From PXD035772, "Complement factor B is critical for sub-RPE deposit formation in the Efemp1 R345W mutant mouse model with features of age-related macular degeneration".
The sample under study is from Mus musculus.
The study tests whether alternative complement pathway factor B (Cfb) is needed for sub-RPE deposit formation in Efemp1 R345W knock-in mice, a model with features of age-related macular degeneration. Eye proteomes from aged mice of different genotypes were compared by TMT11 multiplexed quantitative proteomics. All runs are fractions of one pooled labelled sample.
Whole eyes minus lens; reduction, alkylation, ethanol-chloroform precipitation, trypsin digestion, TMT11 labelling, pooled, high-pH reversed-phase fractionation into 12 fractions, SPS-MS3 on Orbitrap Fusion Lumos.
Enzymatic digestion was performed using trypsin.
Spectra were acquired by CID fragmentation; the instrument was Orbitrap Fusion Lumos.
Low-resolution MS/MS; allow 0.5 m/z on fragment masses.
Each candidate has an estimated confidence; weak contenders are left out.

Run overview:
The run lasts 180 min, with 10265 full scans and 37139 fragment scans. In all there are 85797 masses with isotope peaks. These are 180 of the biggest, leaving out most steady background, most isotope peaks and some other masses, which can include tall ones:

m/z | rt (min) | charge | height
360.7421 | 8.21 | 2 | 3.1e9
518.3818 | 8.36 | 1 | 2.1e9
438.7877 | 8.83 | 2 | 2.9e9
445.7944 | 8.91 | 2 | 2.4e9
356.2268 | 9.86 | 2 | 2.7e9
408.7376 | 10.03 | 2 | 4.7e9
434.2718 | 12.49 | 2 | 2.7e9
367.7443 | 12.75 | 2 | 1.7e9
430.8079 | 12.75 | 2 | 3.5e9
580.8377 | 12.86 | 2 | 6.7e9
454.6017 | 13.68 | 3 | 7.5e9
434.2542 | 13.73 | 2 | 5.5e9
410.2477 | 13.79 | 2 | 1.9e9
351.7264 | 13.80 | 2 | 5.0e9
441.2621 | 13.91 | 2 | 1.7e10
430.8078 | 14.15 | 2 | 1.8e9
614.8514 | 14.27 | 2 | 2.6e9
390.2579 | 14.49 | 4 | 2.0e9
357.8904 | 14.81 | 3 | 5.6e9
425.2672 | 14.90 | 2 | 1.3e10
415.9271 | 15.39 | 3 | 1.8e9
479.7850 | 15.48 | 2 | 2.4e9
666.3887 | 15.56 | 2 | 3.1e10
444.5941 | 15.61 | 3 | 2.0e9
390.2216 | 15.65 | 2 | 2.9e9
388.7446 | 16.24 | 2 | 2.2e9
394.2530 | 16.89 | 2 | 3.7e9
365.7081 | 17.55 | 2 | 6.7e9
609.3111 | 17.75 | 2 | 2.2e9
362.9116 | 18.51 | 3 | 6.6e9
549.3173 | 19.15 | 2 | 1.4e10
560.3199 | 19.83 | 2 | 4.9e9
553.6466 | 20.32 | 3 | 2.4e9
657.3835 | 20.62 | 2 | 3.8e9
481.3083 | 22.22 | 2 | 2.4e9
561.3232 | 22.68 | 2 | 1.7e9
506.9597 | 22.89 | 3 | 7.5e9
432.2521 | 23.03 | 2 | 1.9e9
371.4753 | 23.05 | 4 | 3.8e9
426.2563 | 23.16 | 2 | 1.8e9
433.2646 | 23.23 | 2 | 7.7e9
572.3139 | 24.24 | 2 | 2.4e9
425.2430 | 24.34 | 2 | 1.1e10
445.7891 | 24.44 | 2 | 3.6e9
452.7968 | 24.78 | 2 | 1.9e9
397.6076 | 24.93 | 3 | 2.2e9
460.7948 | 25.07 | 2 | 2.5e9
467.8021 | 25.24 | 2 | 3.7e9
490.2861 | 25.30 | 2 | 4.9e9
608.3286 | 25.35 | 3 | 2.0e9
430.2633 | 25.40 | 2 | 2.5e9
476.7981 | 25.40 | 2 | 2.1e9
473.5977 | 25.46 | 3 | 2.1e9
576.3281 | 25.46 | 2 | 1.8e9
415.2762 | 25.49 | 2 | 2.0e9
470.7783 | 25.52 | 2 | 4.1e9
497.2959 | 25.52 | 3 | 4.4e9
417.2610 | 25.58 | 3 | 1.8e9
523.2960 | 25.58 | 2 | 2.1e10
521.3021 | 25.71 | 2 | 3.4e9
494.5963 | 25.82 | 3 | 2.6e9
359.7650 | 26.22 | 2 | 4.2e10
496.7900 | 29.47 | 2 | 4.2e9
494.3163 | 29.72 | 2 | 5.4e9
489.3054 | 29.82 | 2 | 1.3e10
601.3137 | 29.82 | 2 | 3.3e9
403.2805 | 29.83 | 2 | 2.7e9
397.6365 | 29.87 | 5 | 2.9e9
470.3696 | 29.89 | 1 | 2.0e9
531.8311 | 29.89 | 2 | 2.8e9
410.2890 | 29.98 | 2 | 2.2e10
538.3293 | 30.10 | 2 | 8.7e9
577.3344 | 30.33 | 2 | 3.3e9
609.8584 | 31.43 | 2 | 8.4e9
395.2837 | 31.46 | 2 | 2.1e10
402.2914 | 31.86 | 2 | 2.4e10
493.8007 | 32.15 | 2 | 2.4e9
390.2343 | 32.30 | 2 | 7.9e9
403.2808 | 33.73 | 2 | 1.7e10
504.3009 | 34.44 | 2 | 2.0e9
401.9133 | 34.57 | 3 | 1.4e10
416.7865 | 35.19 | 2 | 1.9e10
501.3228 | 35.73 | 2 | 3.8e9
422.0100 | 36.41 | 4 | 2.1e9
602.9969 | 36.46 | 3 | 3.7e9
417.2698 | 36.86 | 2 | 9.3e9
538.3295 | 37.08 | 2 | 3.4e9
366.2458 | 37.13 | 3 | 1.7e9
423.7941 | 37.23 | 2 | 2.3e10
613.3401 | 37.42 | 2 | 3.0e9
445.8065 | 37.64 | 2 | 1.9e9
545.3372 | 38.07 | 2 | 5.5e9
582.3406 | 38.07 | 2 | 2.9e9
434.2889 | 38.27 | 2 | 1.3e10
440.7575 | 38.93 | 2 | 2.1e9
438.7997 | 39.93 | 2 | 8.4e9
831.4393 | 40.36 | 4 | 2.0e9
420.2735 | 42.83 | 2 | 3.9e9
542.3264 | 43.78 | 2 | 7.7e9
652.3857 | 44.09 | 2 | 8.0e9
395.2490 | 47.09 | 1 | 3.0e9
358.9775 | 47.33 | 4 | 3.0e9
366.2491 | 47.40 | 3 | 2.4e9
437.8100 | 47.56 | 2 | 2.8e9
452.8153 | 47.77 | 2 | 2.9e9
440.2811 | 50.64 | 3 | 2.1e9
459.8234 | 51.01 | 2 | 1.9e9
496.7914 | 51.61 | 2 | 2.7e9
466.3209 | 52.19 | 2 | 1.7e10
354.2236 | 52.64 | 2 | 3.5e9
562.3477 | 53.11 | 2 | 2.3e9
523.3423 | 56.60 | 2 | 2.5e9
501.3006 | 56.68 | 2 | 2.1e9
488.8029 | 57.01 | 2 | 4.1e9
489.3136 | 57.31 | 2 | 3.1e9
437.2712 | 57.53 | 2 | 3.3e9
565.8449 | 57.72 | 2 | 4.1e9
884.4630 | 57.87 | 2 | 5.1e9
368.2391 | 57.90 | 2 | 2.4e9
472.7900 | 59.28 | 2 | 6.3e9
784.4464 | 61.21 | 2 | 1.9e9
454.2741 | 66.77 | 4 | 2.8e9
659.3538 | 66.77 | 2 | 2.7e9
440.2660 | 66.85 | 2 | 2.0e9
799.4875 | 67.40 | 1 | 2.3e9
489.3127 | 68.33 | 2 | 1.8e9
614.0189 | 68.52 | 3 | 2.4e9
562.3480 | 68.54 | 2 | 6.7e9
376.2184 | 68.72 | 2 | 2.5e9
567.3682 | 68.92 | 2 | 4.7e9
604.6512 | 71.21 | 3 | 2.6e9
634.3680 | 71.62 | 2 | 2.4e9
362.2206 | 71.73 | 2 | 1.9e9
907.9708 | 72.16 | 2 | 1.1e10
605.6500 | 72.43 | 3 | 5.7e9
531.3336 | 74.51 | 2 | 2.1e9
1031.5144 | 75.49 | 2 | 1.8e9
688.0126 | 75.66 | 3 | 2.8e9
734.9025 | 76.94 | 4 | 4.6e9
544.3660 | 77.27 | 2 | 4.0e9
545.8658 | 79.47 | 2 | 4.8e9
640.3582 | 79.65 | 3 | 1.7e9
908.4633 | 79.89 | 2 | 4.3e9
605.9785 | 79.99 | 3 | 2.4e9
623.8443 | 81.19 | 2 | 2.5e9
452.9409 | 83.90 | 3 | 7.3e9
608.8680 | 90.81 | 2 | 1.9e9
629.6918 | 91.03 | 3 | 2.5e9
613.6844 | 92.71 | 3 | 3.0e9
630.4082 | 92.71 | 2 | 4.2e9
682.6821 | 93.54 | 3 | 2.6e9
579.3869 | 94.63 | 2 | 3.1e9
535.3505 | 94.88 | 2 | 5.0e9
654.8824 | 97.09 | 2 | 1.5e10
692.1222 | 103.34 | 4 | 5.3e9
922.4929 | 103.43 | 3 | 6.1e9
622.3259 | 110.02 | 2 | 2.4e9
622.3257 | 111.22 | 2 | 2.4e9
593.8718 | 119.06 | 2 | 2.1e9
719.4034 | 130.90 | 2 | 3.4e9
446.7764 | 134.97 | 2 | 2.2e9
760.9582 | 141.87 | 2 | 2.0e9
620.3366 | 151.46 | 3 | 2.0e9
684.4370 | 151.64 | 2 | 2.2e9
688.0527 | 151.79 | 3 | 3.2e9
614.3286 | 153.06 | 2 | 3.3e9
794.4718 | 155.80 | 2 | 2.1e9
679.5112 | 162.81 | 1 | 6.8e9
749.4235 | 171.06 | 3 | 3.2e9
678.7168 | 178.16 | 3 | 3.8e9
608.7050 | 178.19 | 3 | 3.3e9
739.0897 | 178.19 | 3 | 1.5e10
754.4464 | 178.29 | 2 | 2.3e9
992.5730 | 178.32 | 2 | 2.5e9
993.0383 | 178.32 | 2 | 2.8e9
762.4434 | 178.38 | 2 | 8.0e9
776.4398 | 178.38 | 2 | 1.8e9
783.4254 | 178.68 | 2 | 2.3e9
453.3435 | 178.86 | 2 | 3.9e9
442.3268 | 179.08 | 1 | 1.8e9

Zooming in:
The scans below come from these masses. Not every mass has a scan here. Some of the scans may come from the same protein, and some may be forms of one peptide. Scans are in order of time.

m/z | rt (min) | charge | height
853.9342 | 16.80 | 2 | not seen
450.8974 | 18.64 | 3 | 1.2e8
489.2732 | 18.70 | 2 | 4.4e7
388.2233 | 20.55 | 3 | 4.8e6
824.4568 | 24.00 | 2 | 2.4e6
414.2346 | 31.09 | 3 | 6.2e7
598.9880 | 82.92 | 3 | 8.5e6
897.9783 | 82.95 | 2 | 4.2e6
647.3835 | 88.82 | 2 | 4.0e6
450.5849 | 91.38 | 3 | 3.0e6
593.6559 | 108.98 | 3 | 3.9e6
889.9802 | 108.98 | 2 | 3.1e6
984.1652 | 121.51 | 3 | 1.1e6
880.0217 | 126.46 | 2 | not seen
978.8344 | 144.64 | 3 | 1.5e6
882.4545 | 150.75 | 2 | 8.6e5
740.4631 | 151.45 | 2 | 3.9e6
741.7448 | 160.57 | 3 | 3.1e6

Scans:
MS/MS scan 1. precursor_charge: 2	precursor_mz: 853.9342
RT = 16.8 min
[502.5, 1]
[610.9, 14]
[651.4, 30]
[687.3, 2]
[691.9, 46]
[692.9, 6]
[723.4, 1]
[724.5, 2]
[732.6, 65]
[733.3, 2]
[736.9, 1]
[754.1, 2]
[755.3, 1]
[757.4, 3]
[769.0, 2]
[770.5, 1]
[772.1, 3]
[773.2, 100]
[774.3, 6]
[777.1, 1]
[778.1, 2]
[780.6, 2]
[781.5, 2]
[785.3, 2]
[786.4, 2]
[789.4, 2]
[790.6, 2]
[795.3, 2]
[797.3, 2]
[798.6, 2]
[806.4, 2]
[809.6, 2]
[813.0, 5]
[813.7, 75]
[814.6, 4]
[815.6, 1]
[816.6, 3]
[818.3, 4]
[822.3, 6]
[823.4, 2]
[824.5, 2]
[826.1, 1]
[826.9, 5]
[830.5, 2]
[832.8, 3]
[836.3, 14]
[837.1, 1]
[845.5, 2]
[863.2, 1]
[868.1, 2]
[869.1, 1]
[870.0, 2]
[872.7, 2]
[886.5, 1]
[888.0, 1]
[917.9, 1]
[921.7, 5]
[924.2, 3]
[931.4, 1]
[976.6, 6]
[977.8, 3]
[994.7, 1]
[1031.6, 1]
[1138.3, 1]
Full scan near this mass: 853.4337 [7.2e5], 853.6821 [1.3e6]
Proposed sequence: unknown

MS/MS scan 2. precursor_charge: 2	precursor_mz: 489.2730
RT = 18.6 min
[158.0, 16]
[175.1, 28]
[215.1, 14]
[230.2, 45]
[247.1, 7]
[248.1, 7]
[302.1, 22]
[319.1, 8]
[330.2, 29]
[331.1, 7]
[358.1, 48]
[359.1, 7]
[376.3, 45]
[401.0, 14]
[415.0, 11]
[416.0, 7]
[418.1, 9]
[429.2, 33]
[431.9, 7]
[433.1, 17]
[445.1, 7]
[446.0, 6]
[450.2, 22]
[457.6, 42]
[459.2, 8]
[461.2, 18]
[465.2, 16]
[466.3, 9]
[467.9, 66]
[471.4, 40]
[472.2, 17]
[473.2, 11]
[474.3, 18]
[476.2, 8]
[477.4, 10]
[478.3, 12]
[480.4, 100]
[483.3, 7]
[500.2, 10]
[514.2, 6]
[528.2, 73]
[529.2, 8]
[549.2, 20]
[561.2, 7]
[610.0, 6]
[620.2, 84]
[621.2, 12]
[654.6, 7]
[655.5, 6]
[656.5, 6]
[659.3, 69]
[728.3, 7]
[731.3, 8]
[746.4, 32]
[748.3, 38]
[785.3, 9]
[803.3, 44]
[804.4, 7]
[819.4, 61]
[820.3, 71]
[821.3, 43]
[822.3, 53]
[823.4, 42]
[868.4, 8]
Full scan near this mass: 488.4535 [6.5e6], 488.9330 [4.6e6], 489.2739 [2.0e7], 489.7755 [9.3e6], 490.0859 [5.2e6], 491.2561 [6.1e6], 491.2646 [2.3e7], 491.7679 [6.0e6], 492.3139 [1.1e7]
Proposed sequence: [TMT6plex]-QAVMSGR
How sure: secure
Could also be: nothing close
Annotation:
158.0  y1-NH3
175.1  y1
215.1  y2-NH3
302.1  y3-NH3
319.1  y3
330.2  a1
358.1  b1
359.1  b1 isotope
429.2  b2
433.1  y4-NH3
450.2  y4
480.4  prec-H2O++
500.2  a3
528.2  b3
529.2  b3 isotope
549.2  y5
620.2  y6
621.2  y6 isotope
659.3  b4
728.3  b5-H2O
746.4  b5
785.3  b6-H2O
803.3  b6
804.4  b6 isotope

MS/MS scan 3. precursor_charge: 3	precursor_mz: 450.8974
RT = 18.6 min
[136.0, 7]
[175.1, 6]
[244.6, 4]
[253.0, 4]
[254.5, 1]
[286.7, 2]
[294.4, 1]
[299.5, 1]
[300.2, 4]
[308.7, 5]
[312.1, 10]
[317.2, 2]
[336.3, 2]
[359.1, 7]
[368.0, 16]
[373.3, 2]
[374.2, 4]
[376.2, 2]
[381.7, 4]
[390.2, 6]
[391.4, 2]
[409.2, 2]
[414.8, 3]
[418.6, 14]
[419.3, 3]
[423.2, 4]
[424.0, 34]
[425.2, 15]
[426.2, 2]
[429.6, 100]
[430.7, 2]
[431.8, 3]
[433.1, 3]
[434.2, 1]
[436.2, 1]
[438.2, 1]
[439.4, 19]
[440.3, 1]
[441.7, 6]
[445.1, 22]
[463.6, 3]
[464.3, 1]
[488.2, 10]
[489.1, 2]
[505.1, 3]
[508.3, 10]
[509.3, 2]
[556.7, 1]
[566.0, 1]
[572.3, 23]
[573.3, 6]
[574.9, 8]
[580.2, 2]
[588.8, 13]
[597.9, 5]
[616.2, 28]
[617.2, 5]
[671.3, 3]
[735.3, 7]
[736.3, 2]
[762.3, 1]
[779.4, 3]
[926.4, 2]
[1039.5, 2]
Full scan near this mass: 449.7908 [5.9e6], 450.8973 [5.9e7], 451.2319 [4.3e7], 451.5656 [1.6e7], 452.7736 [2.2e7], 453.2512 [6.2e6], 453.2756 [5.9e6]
Proposed sequence: [TMT6plex]-SGNQYM[Oxidation]LHR
How sure: secure
Could also be: nothing close
Annotation:
136.0  Imm-Y
175.1  y1
286.7  y4++
308.7  b4++
312.1  y2
317.2  b1
368.0  y5++
374.2  b2
390.2  b5++
424.0  y6-NH3++
425.2  y3
426.2  y3 isotope
445.1  prec-H2O+++
488.2  b3
572.3  y4
573.3  y4 isotope
588.8  b8++
616.2  b4
617.2  b4 isotope
735.3  y5
736.3  y5 isotope
779.4  b5
926.4  b6
1039.5  b7

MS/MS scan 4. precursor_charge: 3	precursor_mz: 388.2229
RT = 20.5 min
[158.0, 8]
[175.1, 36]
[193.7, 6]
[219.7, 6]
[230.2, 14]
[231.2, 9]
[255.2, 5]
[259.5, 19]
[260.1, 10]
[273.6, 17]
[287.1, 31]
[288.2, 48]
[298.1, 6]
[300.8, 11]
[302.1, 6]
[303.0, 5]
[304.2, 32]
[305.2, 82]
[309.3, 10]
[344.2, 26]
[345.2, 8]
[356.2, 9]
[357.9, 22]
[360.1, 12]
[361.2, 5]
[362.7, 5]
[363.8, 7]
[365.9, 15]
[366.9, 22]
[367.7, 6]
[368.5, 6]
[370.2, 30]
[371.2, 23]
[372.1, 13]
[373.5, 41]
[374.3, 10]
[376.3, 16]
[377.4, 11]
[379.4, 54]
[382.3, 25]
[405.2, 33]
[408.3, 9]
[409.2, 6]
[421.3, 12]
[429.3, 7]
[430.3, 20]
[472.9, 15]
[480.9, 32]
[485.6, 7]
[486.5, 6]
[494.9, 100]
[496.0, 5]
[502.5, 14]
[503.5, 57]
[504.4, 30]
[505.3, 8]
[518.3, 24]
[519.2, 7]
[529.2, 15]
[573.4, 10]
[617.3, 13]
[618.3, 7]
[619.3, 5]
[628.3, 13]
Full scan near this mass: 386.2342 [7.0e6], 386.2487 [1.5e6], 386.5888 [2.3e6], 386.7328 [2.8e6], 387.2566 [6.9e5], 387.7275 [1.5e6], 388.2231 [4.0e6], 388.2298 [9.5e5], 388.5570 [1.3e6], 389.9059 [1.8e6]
Proposed sequence: [TMT6plex]-RC[Carbamidomethyl]VLTER
How sure: secure
Could also be: nothing close
Annotation:
158.0  y1-NH3
175.1  y1
304.2  y2
309.3  y5++
382.3  prec-H2O+++
405.2  y3
430.3  b5++
494.9  b6++
518.3  y4 or a2
529.2  b2-NH3
617.3  y5 or a3

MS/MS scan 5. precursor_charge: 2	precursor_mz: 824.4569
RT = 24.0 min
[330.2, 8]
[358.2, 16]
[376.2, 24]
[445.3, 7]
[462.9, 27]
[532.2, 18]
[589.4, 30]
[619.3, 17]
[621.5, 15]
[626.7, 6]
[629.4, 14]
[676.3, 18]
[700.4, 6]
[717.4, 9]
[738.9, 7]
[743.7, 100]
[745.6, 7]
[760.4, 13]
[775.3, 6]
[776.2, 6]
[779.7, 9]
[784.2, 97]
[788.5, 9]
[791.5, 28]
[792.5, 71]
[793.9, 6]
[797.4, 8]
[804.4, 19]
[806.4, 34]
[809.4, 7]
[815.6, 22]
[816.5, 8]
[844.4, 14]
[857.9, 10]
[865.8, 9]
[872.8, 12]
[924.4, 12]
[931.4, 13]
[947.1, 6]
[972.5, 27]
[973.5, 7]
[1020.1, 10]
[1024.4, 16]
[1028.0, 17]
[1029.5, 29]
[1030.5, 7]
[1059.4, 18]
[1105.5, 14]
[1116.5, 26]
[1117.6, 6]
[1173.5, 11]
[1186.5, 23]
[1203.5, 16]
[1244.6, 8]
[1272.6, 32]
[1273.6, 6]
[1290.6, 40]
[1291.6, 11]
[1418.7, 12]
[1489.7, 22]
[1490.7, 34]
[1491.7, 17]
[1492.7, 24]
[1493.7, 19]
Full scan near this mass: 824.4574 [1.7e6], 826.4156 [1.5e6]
Proposed sequence: [TMT6plex]-QSSSGPASQGGVK[TMT6plex]
How sure: secure
Could also be: nothing close
Annotation:
330.2  a1
358.2  b1
376.2  y1
445.3  b2
532.2  b3 or y3
589.4  y4
619.3  b4
676.3  b5
700.4  y5-NH3
717.4  y5
804.4  y6
815.6  prec-H2O++
844.4  b7
931.4  b8
972.5  y8
973.5  y8 isotope
1029.5  y9
1030.5  y9 isotope
1059.4  b9
1116.5  y10 or b10
1173.5  b11
1186.5  y11-NH3
1203.5  y11
1244.6  a12
1272.6  b12
1290.6  y12
1291.6  y12 isotope

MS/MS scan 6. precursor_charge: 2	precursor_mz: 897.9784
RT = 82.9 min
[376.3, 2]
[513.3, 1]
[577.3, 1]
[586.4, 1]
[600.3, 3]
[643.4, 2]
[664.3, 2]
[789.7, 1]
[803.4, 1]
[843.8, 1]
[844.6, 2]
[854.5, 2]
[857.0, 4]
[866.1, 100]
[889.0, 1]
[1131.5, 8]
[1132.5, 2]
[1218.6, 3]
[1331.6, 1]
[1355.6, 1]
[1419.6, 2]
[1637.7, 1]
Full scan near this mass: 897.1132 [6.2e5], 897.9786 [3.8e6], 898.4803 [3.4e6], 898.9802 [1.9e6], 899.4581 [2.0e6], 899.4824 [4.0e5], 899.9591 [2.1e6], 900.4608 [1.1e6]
Proposed sequence: [TMT6plex]-SM[Oxidation]LSPSGSC[Carbamidomethyl]GPIK[TMT6plex]
How sure: probable
Could also be: nothing close
Annotation:
376.3  y1
577.3  b3
586.4  y3
643.4  y4
664.3  b4
803.4  y5
1131.5  y9
1132.5  y9 isotope
1218.6  y10
1419.6  b12

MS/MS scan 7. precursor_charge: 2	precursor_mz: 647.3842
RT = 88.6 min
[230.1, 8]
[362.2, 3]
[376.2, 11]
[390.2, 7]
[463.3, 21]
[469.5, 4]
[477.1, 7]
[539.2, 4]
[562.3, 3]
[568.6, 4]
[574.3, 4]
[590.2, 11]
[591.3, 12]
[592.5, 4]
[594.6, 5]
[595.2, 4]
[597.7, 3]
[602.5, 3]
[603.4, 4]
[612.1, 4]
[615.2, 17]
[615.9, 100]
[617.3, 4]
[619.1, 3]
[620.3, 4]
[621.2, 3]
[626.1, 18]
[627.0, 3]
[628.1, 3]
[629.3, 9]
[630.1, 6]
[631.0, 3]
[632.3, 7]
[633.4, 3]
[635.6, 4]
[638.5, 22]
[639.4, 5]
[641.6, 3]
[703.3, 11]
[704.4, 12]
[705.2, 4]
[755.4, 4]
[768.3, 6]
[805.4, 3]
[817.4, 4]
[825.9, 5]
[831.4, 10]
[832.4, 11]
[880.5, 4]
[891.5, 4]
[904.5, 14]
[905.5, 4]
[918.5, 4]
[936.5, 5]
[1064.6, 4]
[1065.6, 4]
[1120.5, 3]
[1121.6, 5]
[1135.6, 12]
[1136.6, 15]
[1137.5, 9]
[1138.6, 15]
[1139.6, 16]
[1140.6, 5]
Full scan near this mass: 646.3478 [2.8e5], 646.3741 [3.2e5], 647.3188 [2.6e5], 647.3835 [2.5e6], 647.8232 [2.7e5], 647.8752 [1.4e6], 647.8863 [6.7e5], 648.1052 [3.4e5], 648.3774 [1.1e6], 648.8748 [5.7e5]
Proposed sequence: [TMT6plex]-C[Carbamidomethyl]SLLQSK[TMT6plex]
How sure: secure
Could also be: nothing close
Annotation:
362.2  a1
376.2  y1
390.2  b1
463.3  y2
477.1  b2
562.3  a3
574.3  y3-NH3
590.2  b3
591.3  y3
592.5  y3 isotope
638.5  prec-H2O++
703.3  b4
704.4  y4
705.2  y4 isotope
817.4  y5
831.4  b5
904.5  y6
905.5  y6 isotope
918.5  b6

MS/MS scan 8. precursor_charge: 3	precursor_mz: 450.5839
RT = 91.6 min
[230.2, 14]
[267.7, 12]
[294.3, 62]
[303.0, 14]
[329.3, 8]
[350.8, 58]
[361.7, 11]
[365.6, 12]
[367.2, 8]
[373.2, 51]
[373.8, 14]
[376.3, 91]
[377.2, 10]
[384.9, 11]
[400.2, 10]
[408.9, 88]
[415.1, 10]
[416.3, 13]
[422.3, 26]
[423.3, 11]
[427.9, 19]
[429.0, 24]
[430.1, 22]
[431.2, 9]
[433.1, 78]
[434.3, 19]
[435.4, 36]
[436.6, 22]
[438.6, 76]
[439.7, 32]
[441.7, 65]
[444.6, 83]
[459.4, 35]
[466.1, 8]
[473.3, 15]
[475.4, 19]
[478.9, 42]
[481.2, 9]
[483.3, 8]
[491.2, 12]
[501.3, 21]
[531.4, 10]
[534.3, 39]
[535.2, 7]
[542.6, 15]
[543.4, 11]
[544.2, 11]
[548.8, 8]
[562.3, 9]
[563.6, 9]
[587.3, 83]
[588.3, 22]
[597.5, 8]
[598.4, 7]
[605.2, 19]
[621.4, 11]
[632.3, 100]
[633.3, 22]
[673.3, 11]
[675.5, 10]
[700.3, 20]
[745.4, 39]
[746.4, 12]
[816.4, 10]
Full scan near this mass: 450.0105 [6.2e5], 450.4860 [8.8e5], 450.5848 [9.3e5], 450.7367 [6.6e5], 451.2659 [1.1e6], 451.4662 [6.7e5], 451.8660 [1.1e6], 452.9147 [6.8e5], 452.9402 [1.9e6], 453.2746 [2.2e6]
Proposed sequence: [TMT6plex]-VATMLATGSNR
How sure: secure
Could also be: nothing close
Annotation:
267.7  y5++
329.3  b1
373.2  b5++
376.3  y3
377.2  y3 isotope
400.2  b2
408.9  b6++
415.1  y4-H2O
433.1  y4
444.6  prec-H2O+++
459.4  b7++
473.3  a3
478.9  b8-H2O++
483.3  b3-H2O
501.3  b3
531.4  b9++
534.3  y5
535.2  y5 isotope
605.2  y6
632.3  b4
633.3  b4 isotope
745.4  b5
746.4  b5 isotope
816.4  b6

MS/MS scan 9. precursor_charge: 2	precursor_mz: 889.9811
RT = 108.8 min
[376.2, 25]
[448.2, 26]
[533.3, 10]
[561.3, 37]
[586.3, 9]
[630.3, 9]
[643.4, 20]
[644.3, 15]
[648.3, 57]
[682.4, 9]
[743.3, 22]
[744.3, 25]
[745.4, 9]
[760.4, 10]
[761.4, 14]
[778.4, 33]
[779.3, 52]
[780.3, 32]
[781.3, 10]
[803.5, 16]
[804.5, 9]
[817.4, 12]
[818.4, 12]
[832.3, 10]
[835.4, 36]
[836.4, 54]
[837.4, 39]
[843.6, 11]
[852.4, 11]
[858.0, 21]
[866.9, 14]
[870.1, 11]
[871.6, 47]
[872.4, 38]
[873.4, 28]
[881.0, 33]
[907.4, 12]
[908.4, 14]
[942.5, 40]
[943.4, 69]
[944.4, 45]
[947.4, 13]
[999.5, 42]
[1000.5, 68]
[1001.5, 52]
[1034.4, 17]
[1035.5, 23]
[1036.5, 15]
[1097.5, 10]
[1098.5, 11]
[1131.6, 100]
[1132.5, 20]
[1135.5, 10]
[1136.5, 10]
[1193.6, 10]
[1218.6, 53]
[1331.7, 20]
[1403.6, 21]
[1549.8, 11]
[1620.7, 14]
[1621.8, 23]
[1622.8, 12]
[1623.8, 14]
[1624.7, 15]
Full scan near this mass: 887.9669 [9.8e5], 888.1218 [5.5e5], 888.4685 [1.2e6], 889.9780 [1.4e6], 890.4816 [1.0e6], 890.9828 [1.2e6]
Against scan 6, the neutral mass is about 15.99 Da lighter. Shared peaks include scan 6's y1, y3, y4, y5, y9 and y10. Moved by the same mass: that scan's b3 to 561.3, b4 to 648.3, b12 to 1403.6.
Proposed sequence: [TMT6plex]-SMLSPSGSC[Carbamidomethyl]GPIK[TMT6plex]
How sure: secure
Could also be: nothing close
Annotation:
376.2  y1
448.2  b2
533.3  a3
561.3  b3
586.3  y3
630.3  b4-H2O
643.4  y4
648.3  b4
745.4  b5
803.5  y5
804.5  y5 isotope
832.3  b6
881.0  prec-H2O++
947.4  y7
1034.4  y8
1131.6  y9
1132.5  y9 isotope
1136.5  b9
1193.6  b10
1218.6  y10
1331.7  y11
1403.6  b12

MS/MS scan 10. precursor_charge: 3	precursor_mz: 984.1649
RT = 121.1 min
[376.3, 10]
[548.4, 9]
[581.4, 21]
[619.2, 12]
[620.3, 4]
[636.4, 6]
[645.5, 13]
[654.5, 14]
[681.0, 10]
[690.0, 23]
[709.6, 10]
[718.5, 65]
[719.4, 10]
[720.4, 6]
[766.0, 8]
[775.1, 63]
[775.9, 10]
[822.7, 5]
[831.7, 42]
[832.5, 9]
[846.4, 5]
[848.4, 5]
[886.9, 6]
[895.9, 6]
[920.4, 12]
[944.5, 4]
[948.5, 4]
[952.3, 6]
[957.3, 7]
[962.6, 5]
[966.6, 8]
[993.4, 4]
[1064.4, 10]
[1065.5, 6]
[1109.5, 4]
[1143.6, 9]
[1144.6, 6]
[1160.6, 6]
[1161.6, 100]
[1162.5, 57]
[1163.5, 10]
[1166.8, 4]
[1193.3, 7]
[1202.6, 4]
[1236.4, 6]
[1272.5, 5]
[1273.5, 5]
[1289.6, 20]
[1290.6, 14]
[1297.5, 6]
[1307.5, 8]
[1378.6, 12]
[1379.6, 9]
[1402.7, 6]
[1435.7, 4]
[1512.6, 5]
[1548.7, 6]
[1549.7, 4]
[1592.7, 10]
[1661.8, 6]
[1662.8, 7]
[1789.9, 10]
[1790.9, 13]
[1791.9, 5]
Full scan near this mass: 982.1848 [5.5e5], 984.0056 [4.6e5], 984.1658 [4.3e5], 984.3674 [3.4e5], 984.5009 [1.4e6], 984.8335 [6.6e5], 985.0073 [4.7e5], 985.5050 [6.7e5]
Proposed sequence: [TMT6plex]-VSTNSQM[Oxidation]AGDAAGLLQPSEQTAGDK[TMT6plex]
How sure: secure
Could also be: nothing close
Annotation:
376.3  y1
548.4  y3
581.4  y9++
619.2  y4
620.3  y4 isotope
645.5  y10++
654.5  b11++
681.0  b12-H2O++
690.0  b12++
709.6  b13-H2O++
718.5  b13++
766.0  b14-H2O++
775.1  b14++
831.7  b15++
846.4  b6
848.4  y6
895.9  b16++
993.4  b7
1064.4  y8 or b8
1143.6  y9-H2O
1160.6  y21++
1161.6  y9
1162.5  y9 isotope
1166.8  b21++
1193.3  b22-H2O++
1202.6  b22++
1236.4  b10
1272.5  y10-NH3
1273.5  y10-NH3 isotope
1289.6  y10
1307.5  b11
1378.6  b12
1379.6  b12 isotope
1402.7  y11
1435.7  b13
1548.7  b14
1549.7  b14 isotope
1661.8  b15
1662.8  b15 isotope
1789.9  b16
1790.9  b16 isotope

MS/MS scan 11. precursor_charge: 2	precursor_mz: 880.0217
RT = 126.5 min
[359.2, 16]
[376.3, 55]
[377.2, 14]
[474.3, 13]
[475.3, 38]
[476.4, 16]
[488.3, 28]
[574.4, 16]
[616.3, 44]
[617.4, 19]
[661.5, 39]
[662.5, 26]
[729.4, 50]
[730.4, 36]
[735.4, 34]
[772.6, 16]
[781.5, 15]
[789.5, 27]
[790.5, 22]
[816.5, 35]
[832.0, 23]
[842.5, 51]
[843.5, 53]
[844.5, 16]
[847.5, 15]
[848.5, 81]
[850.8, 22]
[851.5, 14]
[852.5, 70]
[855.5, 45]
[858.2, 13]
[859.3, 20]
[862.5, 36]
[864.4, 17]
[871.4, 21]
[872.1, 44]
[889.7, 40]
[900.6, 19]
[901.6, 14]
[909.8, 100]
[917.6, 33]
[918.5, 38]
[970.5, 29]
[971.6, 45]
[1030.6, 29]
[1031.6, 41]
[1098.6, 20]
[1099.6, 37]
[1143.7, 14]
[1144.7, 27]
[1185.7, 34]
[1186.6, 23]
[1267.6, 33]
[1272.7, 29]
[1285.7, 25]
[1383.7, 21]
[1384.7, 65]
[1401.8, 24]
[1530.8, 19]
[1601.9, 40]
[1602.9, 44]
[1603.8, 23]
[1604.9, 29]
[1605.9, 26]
Proposed sequence: [TMT6plex]-EEQLLQQSVVK[TMT6plex]
How sure: secure
Could also be: nothing close
Annotation:
359.2  b1
376.3  y1
377.2  y1 isotope
475.3  y2
476.4  y2 isotope
488.3  b2
574.4  y3
616.3  b3
617.4  b3 isotope
661.5  y4
729.4  b4
772.6  y5-NH3
789.5  y5
842.5  b5
900.6  y6-NH3
901.6  y6-NH3 isotope
917.6  y6
970.5  b6
1030.6  y7
1098.6  b7
1143.7  y8
1185.7  b8
1186.6  b8 isotope
1383.7  b10

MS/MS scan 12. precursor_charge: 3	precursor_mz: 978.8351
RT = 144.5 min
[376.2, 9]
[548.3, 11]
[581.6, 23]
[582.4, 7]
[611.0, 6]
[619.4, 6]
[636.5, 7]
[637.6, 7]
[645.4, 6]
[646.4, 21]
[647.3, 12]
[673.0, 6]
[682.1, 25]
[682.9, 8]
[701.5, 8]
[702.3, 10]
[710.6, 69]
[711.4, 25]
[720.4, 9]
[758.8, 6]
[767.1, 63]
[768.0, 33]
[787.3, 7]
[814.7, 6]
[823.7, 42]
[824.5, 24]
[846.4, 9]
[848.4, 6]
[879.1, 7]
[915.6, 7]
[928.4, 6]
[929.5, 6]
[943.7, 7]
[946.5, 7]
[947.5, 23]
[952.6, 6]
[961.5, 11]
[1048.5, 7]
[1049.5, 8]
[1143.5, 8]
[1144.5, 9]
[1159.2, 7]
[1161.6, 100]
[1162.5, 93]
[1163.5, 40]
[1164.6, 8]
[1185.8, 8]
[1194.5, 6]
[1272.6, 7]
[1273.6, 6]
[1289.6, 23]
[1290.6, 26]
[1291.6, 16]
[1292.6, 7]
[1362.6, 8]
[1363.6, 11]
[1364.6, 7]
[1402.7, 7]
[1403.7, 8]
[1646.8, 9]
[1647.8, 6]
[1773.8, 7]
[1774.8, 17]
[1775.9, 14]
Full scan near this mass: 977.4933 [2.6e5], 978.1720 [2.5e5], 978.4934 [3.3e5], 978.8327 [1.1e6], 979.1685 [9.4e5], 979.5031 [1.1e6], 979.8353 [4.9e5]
Compared with scan 10, the neutral mass is about 15.99 Da lighter. Shared peaks include scan 10's y1, y3, y4, y6, y9, y9++, y10 and y10++. Moved by the same mass, divided by the ion's charge: that scan's b11++ to 646.4, b12 to 1362.6, b12++ to 682.1, b13++ to 710.6, b14++ to 767.1.
Proposed sequence: [TMT6plex]-VSTNSQMAGDAAGLLQPSEQTAGDK[TMT6plex]
How sure: secure
Could also be: nothing close
Annotation:
376.2  y1
548.3  y3
581.6  y9++
619.4  y4
645.4  y10++
646.4  b11++
673.0  b12-H2O++
682.1  b12++
710.6  b13++
720.4  y5
767.1  b14++
823.7  b15++
846.4  b6
848.4  y6
915.6  y16++
1048.5  b8
1143.5  y9-H2O or y21-H2O++
1144.5  y9-NH3
1161.6  y9
1194.5  b22++
1272.6  y10-NH3
1289.6  y10
1362.6  b12
1773.8  b16

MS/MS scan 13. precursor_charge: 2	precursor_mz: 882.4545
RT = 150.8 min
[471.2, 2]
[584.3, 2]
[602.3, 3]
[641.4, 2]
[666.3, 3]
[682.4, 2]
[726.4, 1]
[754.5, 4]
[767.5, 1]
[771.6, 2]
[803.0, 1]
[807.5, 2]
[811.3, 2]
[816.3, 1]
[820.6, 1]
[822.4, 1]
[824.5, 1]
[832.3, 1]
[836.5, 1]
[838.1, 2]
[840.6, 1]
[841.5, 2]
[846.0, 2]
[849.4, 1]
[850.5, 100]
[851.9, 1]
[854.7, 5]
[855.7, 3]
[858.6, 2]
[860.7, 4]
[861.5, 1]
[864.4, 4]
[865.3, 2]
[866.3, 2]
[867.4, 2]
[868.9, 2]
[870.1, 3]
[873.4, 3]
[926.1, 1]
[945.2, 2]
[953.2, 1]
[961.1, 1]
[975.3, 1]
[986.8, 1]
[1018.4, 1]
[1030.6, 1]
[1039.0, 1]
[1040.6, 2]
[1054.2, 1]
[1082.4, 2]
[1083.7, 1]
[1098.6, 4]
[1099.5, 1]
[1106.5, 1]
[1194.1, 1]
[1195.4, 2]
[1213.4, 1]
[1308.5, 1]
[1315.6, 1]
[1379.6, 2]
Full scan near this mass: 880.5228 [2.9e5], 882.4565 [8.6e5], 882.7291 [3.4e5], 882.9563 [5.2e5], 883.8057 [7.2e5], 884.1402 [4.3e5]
Proposed sequence: [TMT6plex]-SSM[Oxidation]DSAEELLAPLR
How sure: probable
Could also be: nothing close
Annotation:
666.3  b4
811.3  y7
873.4  prec-H2O++
1098.6  y10
1099.5  y10 isotope

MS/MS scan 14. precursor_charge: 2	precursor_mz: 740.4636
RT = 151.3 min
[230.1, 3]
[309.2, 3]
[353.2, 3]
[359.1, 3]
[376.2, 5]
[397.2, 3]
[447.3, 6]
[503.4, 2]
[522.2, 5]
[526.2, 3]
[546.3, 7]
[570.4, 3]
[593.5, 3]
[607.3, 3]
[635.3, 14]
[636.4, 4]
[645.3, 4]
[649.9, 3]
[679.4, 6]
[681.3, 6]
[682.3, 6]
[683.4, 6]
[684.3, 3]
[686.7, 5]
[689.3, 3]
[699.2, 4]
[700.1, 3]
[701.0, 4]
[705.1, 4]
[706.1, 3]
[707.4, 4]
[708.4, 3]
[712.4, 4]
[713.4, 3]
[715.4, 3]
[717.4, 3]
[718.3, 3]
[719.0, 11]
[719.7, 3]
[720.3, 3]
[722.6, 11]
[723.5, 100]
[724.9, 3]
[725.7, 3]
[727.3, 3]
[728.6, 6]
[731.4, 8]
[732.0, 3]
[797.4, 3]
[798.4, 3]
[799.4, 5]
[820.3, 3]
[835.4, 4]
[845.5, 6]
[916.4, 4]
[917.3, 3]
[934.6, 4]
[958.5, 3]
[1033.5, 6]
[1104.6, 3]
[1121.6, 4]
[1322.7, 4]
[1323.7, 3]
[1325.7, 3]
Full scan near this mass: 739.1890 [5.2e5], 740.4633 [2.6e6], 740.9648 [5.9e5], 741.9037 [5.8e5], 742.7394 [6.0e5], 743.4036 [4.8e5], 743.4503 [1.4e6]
Proposed sequence: [TMT6plex]-EYLVTVVAK[TMT6plex]
How sure: secure
Could also be: nothing close
Annotation:
359.1  b1
376.2  y1
447.3  y2
522.2  b2
546.3  y3
607.3  a3
635.3  b3
636.4  b3 isotope
645.3  y4
731.4  prec-H2O++
835.4  b5
845.5  y6
916.4  b6-H2O
958.5  y7
1033.5  b7
1121.6  y8

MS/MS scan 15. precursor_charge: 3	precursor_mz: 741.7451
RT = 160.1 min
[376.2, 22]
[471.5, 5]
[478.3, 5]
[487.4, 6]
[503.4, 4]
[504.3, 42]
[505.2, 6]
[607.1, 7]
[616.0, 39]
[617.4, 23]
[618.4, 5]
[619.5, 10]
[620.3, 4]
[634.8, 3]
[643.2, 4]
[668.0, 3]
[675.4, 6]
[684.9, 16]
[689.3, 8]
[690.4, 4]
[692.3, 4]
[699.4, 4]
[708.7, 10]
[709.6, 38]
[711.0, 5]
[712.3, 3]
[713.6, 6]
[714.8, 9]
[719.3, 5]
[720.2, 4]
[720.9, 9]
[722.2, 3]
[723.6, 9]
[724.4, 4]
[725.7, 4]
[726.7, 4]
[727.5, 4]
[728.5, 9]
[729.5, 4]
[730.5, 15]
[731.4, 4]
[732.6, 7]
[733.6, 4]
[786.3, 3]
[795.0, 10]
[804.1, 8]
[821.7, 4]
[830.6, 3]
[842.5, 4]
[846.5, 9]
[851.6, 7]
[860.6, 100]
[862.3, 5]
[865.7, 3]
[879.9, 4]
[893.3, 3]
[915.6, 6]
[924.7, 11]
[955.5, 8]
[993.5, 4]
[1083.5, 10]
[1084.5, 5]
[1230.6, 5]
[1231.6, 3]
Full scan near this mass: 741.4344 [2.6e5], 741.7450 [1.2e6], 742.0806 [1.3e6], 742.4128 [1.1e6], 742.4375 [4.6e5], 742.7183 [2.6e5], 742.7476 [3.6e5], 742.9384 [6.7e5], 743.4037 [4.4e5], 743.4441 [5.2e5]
Proposed sequence: [TMT6plex]-LQQENLQM[Oxidation]FTQLQK[TMT6plex]
How sure: secure
Could also be: nothing close
Annotation:
376.2  y1
504.3  y2
505.2  y2 isotope
616.0  b8++
617.4  y3
618.4  y3 isotope
634.8  y8++
689.3  b9++
728.5  b4 or y4-NH3
795.0  b11-H2O++
842.5  b5
846.5  y5
860.6  b12++
924.7  b13++
955.5  b6
993.5  y6
1083.5  b7
1084.5  b7 isotope
1230.6  b8
1231.6  b8 isotope

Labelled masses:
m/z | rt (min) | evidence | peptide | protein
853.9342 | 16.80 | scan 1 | unknown | -
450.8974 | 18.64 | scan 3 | [TMT6plex]-SGNQYM[Oxidation]LHR | Kng1
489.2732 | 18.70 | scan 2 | [TMT6plex]-QAVMSGR | Ctbp2 (or a close relative)
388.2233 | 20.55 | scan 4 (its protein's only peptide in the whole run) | [TMT6plex]-RC[Carbamidomethyl]VLTER | Phlda3 (rests on one peptide)
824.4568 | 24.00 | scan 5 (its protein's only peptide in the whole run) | [TMT6plex]-QSSSGPASQGGVK[TMT6plex] | Nelfe (rests on one peptide)
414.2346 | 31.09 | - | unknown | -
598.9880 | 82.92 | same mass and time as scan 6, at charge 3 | [TMT6plex]-SM[Oxidation]LSPSGSC[Carbamidomethyl]GPIK[TMT6plex] | Gtf2i
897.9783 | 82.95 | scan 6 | [TMT6plex]-SM[Oxidation]LSPSGSC[Carbamidomethyl]GPIK[TMT6plex] | Gtf2i
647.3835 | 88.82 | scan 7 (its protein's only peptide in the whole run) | [TMT6plex]-C[Carbamidomethyl]SLLQSK[TMT6plex] | Svil (rests on one peptide)
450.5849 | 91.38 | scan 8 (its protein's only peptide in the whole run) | [TMT6plex]-VATMLATGSNR | Ghitm (rests on one peptide)
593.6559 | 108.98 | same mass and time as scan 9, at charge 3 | [TMT6plex]-SMLSPSGSC[Carbamidomethyl]GPIK[TMT6plex] | Gtf2i
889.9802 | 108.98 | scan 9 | [TMT6plex]-SMLSPSGSC[Carbamidomethyl]GPIK[TMT6plex] | Gtf2i
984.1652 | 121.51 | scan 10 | [TMT6plex]-VSTNSQM[Oxidation]AGDAAGLLQPSEQTAGDK[TMT6plex] | Plin4
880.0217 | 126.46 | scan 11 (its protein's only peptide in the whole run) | [TMT6plex]-EEQLLQQSVVK[TMT6plex] | Pdcl3 (rests on one peptide)
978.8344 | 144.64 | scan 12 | [TMT6plex]-VSTNSQMAGDAAGLLQPSEQTAGDK[TMT6plex] | Plin4
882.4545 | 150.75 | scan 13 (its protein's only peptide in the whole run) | [TMT6plex]-SSM[Oxidation]DSAEELLAPLR | Gars1 (rests on one peptide)
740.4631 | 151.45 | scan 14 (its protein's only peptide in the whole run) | [TMT6plex]-EYLVTVVAK[TMT6plex] | Fat1 (rests on one peptide)
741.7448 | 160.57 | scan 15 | [TMT6plex]-LQQENLQM[Oxidation]FTQLQK[TMT6plex] | Nek9